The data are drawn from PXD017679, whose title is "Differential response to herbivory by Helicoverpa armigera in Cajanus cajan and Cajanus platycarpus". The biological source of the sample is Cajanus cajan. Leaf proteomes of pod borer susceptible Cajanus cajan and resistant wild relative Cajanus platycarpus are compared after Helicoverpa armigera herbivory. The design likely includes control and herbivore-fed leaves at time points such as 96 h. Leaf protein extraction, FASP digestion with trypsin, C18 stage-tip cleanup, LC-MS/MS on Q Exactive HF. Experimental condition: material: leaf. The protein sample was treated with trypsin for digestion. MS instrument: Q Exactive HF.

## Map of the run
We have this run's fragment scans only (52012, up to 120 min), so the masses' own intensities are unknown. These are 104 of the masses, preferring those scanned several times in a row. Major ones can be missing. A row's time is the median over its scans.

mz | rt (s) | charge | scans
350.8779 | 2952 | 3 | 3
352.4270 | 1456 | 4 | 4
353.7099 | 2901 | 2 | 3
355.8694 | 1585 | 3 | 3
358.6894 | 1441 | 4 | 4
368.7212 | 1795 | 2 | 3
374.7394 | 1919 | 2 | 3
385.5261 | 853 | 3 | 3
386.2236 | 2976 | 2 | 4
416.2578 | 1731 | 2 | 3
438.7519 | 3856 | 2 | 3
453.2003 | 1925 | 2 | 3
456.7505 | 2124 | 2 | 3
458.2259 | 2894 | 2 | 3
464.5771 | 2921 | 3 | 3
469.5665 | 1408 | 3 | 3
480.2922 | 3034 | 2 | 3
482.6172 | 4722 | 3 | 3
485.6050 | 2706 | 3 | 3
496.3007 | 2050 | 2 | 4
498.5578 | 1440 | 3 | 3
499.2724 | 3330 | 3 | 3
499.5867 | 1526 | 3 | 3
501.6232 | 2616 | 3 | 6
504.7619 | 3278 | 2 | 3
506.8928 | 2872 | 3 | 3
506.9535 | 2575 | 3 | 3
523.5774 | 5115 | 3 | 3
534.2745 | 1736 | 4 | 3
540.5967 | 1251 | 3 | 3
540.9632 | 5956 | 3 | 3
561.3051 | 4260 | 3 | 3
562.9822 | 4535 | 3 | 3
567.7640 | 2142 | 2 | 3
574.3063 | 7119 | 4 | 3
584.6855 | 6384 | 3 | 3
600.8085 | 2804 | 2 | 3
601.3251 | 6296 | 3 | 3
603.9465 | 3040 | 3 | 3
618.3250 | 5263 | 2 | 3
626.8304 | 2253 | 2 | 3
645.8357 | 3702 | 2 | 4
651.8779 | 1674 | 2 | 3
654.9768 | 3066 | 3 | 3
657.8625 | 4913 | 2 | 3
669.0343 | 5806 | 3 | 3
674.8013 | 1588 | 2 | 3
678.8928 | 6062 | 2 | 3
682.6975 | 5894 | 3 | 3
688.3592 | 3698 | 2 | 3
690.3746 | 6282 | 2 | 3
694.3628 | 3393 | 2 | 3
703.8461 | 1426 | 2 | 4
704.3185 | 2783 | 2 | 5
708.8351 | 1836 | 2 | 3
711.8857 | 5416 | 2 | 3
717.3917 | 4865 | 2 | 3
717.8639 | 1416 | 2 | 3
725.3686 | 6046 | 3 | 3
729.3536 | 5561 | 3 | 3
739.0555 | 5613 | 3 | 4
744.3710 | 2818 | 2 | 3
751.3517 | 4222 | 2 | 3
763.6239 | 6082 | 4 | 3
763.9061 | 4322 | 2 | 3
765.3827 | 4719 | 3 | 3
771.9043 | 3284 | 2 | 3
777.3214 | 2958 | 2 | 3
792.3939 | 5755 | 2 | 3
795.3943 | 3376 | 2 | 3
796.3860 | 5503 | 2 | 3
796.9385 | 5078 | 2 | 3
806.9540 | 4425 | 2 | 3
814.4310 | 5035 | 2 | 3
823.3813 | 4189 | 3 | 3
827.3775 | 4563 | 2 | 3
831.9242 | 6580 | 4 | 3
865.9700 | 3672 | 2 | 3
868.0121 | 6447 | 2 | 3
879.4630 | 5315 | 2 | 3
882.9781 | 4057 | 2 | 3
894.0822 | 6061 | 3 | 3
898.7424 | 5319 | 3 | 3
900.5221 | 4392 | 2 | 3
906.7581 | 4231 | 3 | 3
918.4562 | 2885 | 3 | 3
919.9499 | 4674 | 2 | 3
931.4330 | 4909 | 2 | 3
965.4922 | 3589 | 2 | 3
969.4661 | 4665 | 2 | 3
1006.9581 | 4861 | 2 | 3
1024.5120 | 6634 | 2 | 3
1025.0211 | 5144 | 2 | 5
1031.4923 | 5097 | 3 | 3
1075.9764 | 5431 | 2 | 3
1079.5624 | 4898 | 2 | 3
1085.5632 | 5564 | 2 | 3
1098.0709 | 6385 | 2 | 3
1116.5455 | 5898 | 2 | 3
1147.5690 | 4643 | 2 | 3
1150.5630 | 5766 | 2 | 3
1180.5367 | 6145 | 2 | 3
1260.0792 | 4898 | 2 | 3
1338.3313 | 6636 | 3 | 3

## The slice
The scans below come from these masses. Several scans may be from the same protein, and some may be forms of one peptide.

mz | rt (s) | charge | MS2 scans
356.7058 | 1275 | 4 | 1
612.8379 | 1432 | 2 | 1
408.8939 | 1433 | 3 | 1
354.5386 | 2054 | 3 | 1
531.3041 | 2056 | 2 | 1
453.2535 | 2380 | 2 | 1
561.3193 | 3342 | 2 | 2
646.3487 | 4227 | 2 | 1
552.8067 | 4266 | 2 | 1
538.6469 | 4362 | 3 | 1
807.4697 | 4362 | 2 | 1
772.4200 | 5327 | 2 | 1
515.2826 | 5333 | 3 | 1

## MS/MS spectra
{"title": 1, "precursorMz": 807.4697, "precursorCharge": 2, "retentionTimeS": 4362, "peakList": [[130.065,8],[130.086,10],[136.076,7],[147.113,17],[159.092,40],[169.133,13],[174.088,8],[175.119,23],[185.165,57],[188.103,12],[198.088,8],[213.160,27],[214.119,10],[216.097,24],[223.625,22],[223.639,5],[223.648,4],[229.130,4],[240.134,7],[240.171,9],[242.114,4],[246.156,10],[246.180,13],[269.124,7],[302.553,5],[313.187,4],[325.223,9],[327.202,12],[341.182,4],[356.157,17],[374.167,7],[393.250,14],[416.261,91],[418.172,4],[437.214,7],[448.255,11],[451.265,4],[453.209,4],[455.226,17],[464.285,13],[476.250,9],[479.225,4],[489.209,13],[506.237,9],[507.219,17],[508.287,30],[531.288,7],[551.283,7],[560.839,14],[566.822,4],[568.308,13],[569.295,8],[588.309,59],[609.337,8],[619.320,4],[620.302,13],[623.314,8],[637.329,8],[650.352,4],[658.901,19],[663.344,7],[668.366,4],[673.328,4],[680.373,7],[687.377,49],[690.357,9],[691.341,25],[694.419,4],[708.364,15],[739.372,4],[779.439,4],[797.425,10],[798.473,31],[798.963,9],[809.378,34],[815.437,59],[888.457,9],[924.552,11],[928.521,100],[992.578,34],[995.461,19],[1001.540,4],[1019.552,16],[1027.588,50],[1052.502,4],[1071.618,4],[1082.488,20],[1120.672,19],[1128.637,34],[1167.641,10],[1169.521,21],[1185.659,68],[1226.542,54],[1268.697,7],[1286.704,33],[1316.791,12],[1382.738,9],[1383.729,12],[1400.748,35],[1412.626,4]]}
Sequence: EPAPVKGGTSIIAFVK (90%)
Fragment annotation: 147.113: y1, 246.180: y2, 393.250: y3, 464.285: y4, 992.578: y10, 1120.672: y11, 560.839: y11++, 1316.791: y13, 658.901: y13++, 694.419: y14++, 130.086: y1-NH3, 476.250: b5-H2O, 1019.552: b11-H2O, 566.822: b12-H2O++
Likely co-fragmented peptide: IVNTGTVLQVGDGIAR/2 at m/z 806.95, with 175.119: y1, 213.160: b2, 246.156: y2, 327.202: b3, 416.261: y4, 531.288: y5, 588.309: y6, 687.377: y7, 798.473: b8, 815.437: y8, 928.521: y9, 1027.588: y10, 1128.637: y11, 1185.659: y12, 1286.704: y13, 1400.748: y14

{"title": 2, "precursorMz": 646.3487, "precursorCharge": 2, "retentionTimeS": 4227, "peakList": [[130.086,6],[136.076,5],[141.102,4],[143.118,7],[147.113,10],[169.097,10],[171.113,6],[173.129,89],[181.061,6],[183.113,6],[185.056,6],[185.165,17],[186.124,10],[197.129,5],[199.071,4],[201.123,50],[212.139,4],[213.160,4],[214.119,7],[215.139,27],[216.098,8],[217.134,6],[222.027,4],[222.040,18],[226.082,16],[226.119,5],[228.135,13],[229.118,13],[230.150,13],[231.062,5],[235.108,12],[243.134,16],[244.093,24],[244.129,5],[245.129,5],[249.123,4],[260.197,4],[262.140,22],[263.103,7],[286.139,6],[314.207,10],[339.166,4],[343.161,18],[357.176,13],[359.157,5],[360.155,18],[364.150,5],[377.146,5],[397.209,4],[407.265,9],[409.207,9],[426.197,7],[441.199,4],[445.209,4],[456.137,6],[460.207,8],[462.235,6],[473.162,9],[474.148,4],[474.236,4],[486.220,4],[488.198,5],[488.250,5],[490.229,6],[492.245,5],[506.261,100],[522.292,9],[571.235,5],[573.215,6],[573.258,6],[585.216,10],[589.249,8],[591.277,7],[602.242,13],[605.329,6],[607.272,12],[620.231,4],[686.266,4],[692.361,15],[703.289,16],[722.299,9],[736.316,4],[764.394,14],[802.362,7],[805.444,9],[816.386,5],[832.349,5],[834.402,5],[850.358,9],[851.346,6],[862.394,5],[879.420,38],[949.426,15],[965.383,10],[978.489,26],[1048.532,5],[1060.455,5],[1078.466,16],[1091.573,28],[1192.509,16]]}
Sequence: TVLVDNQDFLK (99%)
Fragment annotation: 147.113: y1, 260.197: y2, 407.265: y3, 522.292: y4, 764.394: y6, 879.420: y7, 978.489: y8, 1091.573: y9, 201.123: b2, 314.207: b3, 130.086: y1-NH3, 862.394: y7-NH3, 183.113: b2-H2O, 173.129: a2, 473.162: internal-DNQD
Likely co-fragmented peptide: LENELSVPFDK/2 at m/z 645.83, with 243.134: b2, 262.140: y2, 357.176: b3, 409.207: y3, 486.220: b4, 506.261: y4, 605.329: y5, 692.361: y6, 805.444: y7, 1048.532: y9

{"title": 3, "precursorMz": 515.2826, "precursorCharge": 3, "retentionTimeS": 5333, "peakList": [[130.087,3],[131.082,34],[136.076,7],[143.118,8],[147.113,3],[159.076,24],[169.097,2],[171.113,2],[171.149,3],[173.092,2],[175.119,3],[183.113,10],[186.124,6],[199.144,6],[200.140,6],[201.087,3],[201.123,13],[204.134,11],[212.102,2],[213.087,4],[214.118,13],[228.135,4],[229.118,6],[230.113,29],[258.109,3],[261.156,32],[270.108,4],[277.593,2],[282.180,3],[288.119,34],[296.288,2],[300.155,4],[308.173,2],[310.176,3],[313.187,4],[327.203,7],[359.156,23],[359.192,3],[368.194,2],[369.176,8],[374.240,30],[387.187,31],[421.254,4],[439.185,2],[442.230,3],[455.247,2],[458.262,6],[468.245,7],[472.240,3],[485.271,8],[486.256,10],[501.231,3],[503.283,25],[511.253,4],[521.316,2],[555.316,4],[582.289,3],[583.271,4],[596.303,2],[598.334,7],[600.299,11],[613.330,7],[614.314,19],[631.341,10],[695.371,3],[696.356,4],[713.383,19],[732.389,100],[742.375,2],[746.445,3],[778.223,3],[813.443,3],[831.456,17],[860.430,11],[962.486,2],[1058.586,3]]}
Sequence: SAEVVNLVTQELGGK (99%)
Fragment annotation: 147.113: y1, 204.134: y2, 261.156: y3, 131.082: y3++, 374.240: y4, 503.283: y5, 631.341: y6, 732.389: y7, 831.456: y8, 1058.586: y10, 159.076: b2, 288.119: b3, 387.187: b4, 486.256: b5, 600.299: b6, 713.383: b7, 130.087: y1-NH3, 186.124: y2-H2O, 485.271: y5-H2O, 613.330: y6-H2O, 614.314: y6-NH3, 813.443: y8-H2O, 270.108: b3-H2O, 369.176: b4-H2O, 468.245: b5-H2O, 582.289: b6-H2O, 583.271: b6-NH3, 695.371: b7-H2O, 696.356: b7-NH3, 359.192: a4, 458.262: a5, 143.118: internal-LG-CO, 171.113: internal-LG, 171.149: internal-VV-CO, 173.092: internal-AE-CO, 183.113: internal-VT-H2O, 199.144: internal-VV, 200.140: internal-NL-CO, 201.087: internal-AE, 201.123: internal-VT, 212.102: internal-TQ-H2O, 214.118: internal-VN, 228.135: internal-NL, 229.118: internal-EV, 230.113: internal-TQ, 258.109: internal-QE, 300.155: internal-AEV, 313.187: internal-VVN, 327.203: internal-VNL, 359.156: internal-TQE, 442.230: internal-EVVN, 472.240: internal-TQEL

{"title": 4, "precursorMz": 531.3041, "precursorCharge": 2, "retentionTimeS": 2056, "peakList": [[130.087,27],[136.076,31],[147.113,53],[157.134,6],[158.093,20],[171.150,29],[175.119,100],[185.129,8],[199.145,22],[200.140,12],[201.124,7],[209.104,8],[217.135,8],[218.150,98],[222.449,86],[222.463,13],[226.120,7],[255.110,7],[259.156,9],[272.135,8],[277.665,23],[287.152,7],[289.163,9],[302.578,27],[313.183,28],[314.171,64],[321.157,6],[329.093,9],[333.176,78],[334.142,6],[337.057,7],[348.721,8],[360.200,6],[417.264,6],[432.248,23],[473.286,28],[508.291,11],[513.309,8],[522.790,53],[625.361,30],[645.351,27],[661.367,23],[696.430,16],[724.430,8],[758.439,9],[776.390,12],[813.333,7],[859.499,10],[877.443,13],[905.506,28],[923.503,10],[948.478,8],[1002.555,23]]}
Sequence: RFLHAVYR (99%)
Fragment annotation: 175.119: y1, 508.291: y4, 645.351: y5, 758.439: y6, 905.506: y7, 417.264: b3, 277.665: b4++, 625.361: b5, 313.183: b5++, 724.430: b6, 158.093: y1-NH3, 321.157: y2-NH3, 287.152: b2-NH3, 696.430: a6, 522.790: parent-NH3++, 136.076: immonium Y
Likely co-fragmented peptide: LATDTSGLQR/2 at m/z 531.28, with 185.129: b2, 473.286: y4, 661.367: y6, 776.390: y7, 877.443: y8, 948.478: y9

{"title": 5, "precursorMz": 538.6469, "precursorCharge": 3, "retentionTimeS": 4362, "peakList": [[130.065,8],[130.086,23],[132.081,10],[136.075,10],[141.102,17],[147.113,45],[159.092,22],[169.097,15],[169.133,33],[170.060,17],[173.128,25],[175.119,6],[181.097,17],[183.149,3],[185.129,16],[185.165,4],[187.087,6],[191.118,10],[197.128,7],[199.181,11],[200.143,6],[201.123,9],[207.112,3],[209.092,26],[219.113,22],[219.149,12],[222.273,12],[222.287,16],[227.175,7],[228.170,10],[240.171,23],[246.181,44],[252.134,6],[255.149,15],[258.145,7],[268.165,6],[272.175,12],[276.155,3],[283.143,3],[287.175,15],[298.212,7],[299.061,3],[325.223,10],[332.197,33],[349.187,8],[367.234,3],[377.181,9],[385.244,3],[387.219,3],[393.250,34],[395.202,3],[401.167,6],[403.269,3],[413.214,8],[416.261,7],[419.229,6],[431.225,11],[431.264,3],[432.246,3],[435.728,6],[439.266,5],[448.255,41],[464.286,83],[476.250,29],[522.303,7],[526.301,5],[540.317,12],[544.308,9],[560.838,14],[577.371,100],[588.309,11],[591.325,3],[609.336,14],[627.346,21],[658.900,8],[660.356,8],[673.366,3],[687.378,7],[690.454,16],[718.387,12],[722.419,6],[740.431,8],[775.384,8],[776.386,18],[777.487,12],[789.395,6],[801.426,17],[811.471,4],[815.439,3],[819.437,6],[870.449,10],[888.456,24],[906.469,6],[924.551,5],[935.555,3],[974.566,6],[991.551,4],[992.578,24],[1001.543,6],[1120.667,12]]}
The same neutral mass as scan 1, at another charge and at about the same time. Shared peaks include scan 1's y1, y2, y3, y4, y10, y11, y11++ and y13++.
Sequence: EPAPVKGGTSIIAFVK (99%)
Fragment annotation: 147.113: y1, 246.181: y2, 393.250: y3, 197.128: y3++, 464.286: y4, 577.371: y5, 690.454: y6, 777.487: y7, 935.555: y9, 992.578: y10, 1120.667: y11, 560.838: y11++, 658.900: y13++, 419.229: b9++, 130.086: y1-NH3, 228.170: y2-H2O, 974.566: y10-H2O, 209.092: b2-H2O, 377.181: b4-H2O, 476.250: b5-H2O, 718.387: b8-H2O, 819.437: b9-H2O, 906.469: b10-H2O, 268.165: internal-APV, 298.212: internal-IIA, 325.223: internal-PVK, 332.197: internal-IAF, 385.244: internal-SIIA, 431.264: internal-IAFV, 439.266: internal-PVKGG, 540.317: internal-PVKGGT
Likely co-fragmented peptide: IVNTGTVLQVGDGIAR/3 at m/z 538.31, with 175.119: y1, 416.261: y4, 588.309: y6, 687.378: y7, 815.439: y8

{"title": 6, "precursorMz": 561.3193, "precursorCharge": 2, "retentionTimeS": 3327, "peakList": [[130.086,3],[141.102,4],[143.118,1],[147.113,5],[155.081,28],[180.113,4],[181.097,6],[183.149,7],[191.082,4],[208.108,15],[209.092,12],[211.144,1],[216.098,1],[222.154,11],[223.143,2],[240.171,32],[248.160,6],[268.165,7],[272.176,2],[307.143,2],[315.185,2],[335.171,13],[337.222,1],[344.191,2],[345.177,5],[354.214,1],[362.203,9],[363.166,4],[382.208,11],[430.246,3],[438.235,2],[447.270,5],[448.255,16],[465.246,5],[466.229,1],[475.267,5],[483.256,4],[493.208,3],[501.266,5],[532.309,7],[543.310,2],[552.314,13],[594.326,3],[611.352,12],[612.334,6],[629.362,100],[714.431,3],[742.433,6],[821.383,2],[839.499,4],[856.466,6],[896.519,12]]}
Sequence: QPGPIPGLNTK (99%)
Fragment annotation: 147.113: y1, 248.160: y2, 362.203: y3, 532.309: y5, 629.362: y6, 315.185: y6++, 839.499: y8, 896.519: y9, 130.086: y1-NH3, 344.191: y3-H2O, 345.177: y3-NH3, 611.352: y6-H2O, 612.334: y6-NH3, 208.108: b2-H2O, 209.092: b2-NH3, 363.166: b4-NH3, 475.267: b5-H2O, 856.466: b9-H2O, 552.314: parent-H2O++, 155.081: internal-PG, 183.149: internal-PI-CO, 211.144: internal-PI, 216.098: internal-NT, 268.165: internal-GPI, 382.208: internal-PGLN, 483.256: internal-PGLNT

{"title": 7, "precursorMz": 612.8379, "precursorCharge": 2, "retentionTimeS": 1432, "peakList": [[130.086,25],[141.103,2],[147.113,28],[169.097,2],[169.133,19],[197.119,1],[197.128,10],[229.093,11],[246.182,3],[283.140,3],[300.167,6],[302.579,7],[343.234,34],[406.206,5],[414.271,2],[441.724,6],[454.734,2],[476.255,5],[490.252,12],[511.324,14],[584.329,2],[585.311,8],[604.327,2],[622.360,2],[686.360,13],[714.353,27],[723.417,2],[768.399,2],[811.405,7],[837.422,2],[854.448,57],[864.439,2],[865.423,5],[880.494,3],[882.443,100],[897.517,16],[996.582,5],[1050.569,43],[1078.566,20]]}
Sequence: GGNVTREPAPVK (99%)
Fragment annotation: 147.113: y1, 246.182: y2, 343.234: y3, 414.271: y4, 511.324: y5, 897.517: y8, 996.582: y9, 584.329: y11++, 229.093: b3, 585.311: b6, 714.353: b7, 811.405: b8, 406.206: b8++, 882.443: b9, 441.724: b9++, 490.252: b10++, 1078.566: b11, 130.086: y1-NH3, 622.360: y6-H2O, 880.494: y8-NH3, 864.439: b9-H2O, 865.423: b9-NH3, 686.360: a7, 854.448: a9, 1050.569: a11, 604.327: parent-NH3++, 141.103: internal-PA-CO, 169.097: internal-PA, 169.133: internal-PV-CO, 197.128: internal-PV

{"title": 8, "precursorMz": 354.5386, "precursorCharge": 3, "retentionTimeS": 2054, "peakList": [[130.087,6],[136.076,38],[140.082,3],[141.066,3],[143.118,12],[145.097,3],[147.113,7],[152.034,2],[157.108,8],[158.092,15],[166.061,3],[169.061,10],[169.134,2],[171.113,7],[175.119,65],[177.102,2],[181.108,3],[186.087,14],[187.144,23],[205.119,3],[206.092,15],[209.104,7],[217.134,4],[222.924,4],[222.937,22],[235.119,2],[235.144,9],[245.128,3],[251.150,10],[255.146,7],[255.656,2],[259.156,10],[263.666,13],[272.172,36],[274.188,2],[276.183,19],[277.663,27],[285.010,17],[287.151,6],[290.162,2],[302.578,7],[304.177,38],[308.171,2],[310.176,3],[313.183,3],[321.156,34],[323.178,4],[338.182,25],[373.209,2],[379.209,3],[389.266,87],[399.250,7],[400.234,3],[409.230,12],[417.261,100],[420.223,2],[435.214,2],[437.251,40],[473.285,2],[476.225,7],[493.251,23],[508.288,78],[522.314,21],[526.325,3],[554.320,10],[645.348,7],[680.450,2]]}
Same neutral mass as scan 4, at another charge and at about the same time. Shared peaks include that scan's b3, b4++, b5++, y1, y4 and y5.
Sequence: RFLHAVYR (99%)
Fragment annotation: 175.119: y1, 338.182: y2, 437.251: y3, 508.288: y4, 645.348: y5, 323.178: y5++, 304.177: b2, 417.261: b3, 554.320: b4, 277.663: b4++, 313.183: b5++, 157.108: y1-H2O, 158.092: y1-NH3, 321.156: y2-NH3, 420.223: y3-NH3, 287.151: b2-NH3, 399.250: b3-H2O, 400.234: b3-NH3, 276.183: a2, 389.266: a3, 526.325: a4, 143.118: internal-AV-CO, 171.113: internal-AV, 181.108: internal-HA-CO, 209.104: internal-HA, 251.150: internal-LH, 308.171: internal-HAV, 136.076: immonium Y

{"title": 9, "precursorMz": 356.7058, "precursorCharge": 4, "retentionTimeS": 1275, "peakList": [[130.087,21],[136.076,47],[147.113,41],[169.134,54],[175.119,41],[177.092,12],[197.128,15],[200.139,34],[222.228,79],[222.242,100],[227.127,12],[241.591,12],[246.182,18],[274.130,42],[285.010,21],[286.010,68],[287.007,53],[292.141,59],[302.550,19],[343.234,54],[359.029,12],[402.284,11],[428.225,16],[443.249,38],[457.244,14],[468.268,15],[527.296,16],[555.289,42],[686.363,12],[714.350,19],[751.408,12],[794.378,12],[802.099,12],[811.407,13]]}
Against scan 7, the neutral mass is about 199.13 Da heavier. Recurring here: that scan's y1, y2 and y3. Shifted by that mass: scan 7's b3 to 428.225 (b5 here).
Sequence: AKGGNVTREPAPVK (99%)
Fragment annotation: 147.113: y1, 246.182: y2, 343.234: y3, 200.139: b2, 428.225: b5, 527.296: b6, 457.244: b9++, 130.087: y1-NH3

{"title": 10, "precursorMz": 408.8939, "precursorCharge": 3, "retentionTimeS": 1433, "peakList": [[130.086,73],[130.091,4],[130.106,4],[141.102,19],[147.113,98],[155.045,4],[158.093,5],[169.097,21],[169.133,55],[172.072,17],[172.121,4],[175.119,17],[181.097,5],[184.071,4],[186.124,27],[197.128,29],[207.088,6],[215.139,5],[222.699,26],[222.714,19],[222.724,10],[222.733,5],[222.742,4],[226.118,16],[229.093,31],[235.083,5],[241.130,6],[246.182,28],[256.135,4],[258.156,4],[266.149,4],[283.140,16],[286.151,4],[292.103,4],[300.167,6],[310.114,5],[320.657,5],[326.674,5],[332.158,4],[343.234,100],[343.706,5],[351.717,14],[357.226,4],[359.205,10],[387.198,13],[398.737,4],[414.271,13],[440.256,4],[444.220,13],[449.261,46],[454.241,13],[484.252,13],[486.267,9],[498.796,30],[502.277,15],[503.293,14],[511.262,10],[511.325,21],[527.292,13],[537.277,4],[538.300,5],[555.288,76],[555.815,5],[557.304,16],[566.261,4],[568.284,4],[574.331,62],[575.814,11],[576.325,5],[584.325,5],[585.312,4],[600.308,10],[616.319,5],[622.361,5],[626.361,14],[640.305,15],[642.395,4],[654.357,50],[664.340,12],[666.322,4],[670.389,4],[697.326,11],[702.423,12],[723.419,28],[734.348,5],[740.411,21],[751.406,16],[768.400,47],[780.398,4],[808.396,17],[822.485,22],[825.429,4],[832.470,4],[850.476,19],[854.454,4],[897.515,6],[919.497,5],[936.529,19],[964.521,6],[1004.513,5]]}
The same neutral mass as scan 7, at another charge and at about the same time. Recurring here: scan 7's b6, y1, y2, y3, y4, y5, y8 and y11++.
Sequence: GGNVTREPAPVK (99%)
Fragment annotation: 147.113: y1, 246.182: y2, 343.234: y3, 172.121: y3++, 414.271: y4, 511.325: y5, 398.737: y7++, 897.515: y8, 449.261: y8++, 498.796: y9++, 555.815: y10++, 584.325: y11++, 229.093: b3, 585.312: b6, 130.086: y1-NH3, 622.361: y6-H2O, 440.256: y8-H2O++, 575.814: y11-NH3++, 568.284: b6-NH3, 697.326: b7-NH3, 266.149: internal-PAP, 357.226: internal-VTR, 387.198: internal-TRE, 454.241: internal-REPA, 484.252: internal-TREP, 486.267: internal-VTRE

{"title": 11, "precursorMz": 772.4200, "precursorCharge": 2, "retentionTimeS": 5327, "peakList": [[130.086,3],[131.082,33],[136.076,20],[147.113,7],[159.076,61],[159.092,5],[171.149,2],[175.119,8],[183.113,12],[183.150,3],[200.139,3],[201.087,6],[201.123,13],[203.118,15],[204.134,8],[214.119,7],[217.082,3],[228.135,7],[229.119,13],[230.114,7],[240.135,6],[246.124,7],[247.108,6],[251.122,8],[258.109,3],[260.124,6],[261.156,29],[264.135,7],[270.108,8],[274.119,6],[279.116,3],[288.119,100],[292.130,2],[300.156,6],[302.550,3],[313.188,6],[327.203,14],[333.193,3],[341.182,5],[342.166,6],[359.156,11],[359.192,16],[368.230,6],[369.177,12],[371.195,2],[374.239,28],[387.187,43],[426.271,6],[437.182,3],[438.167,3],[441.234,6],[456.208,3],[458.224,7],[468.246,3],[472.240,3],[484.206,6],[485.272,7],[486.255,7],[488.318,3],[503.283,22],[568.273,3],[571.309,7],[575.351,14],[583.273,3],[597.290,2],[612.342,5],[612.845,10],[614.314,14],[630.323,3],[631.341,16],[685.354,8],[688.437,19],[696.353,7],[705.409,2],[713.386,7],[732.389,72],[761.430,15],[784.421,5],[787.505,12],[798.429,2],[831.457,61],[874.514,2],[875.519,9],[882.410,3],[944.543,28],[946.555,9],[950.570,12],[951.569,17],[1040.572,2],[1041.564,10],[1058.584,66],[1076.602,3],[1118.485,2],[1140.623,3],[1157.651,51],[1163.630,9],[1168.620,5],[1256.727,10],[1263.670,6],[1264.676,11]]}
Same neutral mass as scan 3, in a different charge state and at about the same time. Shared peaks include scan 3's y2, y3, y4, y5, y6, y7, y8 and y10.
Sequence: SAEVVNLVTQELGGK (99%)
Fragment annotation: 147.113: y1, 204.134: y2, 261.156: y3, 374.239: y4, 503.283: y5, 631.341: y6, 732.389: y7, 831.457: y8, 944.543: y9, 1058.584: y10, 1157.651: y11, 1256.727: y12, 159.076: b2, 288.119: b3, 387.187: b4, 486.255: b5, 713.386: b7, 1041.564: b10, 130.086: y1-NH3, 485.272: y5-H2O, 614.314: y6-NH3, 1040.572: y10-H2O, 1140.623: y11-NH3, 270.108: b3-H2O, 369.177: b4-H2O, 468.246: b5-H2O, 583.273: b6-NH3, 696.353: b7-NH3, 131.082: a2, 260.124: a3, 359.192: a4, 183.113: internal-VT-H2O, 200.139: internal-NL-CO, 201.087: internal-AE, 201.123: internal-VT, 214.119: internal-VN, 228.135: internal-NL, 229.119: internal-EV, 230.114: internal-TQ, 258.109: internal-QE, 300.156: internal-AEV, 313.188: internal-VVN, 327.203: internal-VNL, 359.156: internal-TQE, 371.195: internal-QEL, 426.271: internal-VVNL, 458.224: internal-VTQE, 472.240: internal-TQEL

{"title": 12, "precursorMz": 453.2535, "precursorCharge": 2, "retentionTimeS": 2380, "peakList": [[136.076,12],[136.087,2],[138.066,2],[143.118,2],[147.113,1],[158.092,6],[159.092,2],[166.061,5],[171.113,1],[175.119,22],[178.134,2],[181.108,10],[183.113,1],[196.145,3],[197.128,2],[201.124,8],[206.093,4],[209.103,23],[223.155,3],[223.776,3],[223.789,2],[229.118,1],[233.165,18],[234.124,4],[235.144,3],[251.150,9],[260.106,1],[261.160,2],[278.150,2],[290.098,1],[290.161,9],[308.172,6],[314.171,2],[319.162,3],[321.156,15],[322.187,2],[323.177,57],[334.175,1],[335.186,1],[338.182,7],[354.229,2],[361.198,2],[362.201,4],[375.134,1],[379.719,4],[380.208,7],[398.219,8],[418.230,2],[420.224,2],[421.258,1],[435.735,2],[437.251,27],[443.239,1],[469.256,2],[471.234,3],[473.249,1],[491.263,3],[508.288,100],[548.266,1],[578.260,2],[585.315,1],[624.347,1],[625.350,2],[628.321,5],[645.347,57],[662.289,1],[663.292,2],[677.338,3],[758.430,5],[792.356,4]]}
Relative to scan 4, the neutral mass is about 156.10 Da lighter. The peaks in common include scan 4's y1, y4, y5 and y6. Shifted by that mass: that scan's b3 to 261.160 (b2 here), b5 to 469.256 (b4 here).
Sequence: FLHAVYR (99%)
Fragment annotation: 175.119: y1, 338.182: y2, 437.251: y3, 508.288: y4, 645.347: y5, 323.177: y5++, 758.430: y6, 379.719: y6++, 261.160: b2, 398.219: b3, 469.256: b4, 158.092: y1-NH3, 321.156: y2-NH3, 420.224: y3-NH3, 491.263: y4-NH3, 628.321: y5-NH3, 380.208: b3-H2O, 233.165: a2, 143.118: internal-AV-CO, 171.113: internal-AV, 181.108: internal-HA-CO, 209.103: internal-HA, 223.155: internal-LH-CO, 251.150: internal-LH, 308.172: internal-HAV, 322.187: internal-LHA, 334.175: internal-AVY, 421.258: internal-LHAV, 471.234: internal-HAVY, 136.076: immonium Y

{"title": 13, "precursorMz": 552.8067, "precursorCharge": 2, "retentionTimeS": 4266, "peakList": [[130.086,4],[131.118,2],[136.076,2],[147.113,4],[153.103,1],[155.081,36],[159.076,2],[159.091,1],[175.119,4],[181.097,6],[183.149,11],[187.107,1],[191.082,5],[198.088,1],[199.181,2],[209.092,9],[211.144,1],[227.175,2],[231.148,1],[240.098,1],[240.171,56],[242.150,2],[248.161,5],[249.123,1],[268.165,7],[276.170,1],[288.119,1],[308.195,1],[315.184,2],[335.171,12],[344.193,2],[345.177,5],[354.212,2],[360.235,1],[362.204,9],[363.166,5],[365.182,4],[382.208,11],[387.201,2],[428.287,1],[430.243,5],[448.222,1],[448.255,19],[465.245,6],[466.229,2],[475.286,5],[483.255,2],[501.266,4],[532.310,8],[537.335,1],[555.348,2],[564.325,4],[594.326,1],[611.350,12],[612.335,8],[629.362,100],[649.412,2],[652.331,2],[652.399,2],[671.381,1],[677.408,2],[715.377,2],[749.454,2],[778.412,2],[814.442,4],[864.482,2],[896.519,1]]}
Compared with scan 6, this peptide measures about 17.03 Da lighter. Recurring here: scan 6's y1, y2, y3, y5, y6, y6++ and y9.
Sequence: [Gln->pyro-Glu]-QPGPIPGLNTK (99%)
Fragment annotation: 147.113: y1, 248.161: y2, 362.204: y3, 475.286: y4, 532.310: y5, 629.362: y6, 315.184: y6++, 896.519: y9, 209.092: b2, 363.166: b4, 130.086: y1-NH3, 344.193: y3-H2O, 345.177: y3-NH3, 611.350: y6-H2O, 612.335: y6-NH3, 191.082: b2-H2O, 181.097: a2, 335.171: a4, 155.081: internal-PG, 183.149: internal-PI-CO, 211.144: internal-PI, 268.165: internal-GPI, 308.195: internal-PIP, 382.208: internal-PGLN, 483.255: internal-PGLNT

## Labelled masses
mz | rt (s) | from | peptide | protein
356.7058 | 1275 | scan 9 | AKGGNVTREPAPVK | Lactoylglutathione lyase (A0A151T6U3)
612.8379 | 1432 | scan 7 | GGNVTREPAPVK | Lactoylglutathione lyase (A0A151T6U3)
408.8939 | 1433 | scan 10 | GGNVTREPAPVK | Lactoylglutathione lyase (A0A151T6U3)
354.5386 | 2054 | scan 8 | RFLHAVYR | Lactoylglutathione lyase (A0A151T6U3)
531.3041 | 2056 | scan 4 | RFLHAVYR | Lactoylglutathione lyase (A0A151T6U3)
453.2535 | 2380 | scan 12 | FLHAVYR | Lactoylglutathione lyase (A0A151T6U3)
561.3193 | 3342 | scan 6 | QPGPIPGLNTK | Lactoylglutathione lyase (A0A151T6U3)
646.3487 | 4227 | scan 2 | TVLVDNQDFLK | Lactoylglutathione lyase (A0A151T6U3)
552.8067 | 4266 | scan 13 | [Gln->pyro-Glu]-QPGPIPGLNTK | Lactoylglutathione lyase (A0A151T6U3)
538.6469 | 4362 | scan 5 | EPAPVKGGTSIIAFVK | Lactoylglutathione lyase (A0A151T6U3)
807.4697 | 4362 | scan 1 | EPAPVKGGTSIIAFVK | Lactoylglutathione lyase (A0A151T6U3)
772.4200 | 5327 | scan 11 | SAEVVNLVTQELGGK | Lactoylglutathione lyase (A0A151T6U3)
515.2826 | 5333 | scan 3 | SAEVVNLVTQELGGK | Lactoylglutathione lyase (A0A151T6U3)

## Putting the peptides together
- Scans 1, 2, 3, 4, 5, 6, 7, 8, 9, 10, 11, 12 and 13: 8 peptides of Lactoylglutathione lyase (KK1_017320, A0A151T6U3). These scans cover residues 21-28, 110-133, 234-248, 252-262 and 274-284 of its 287 residues.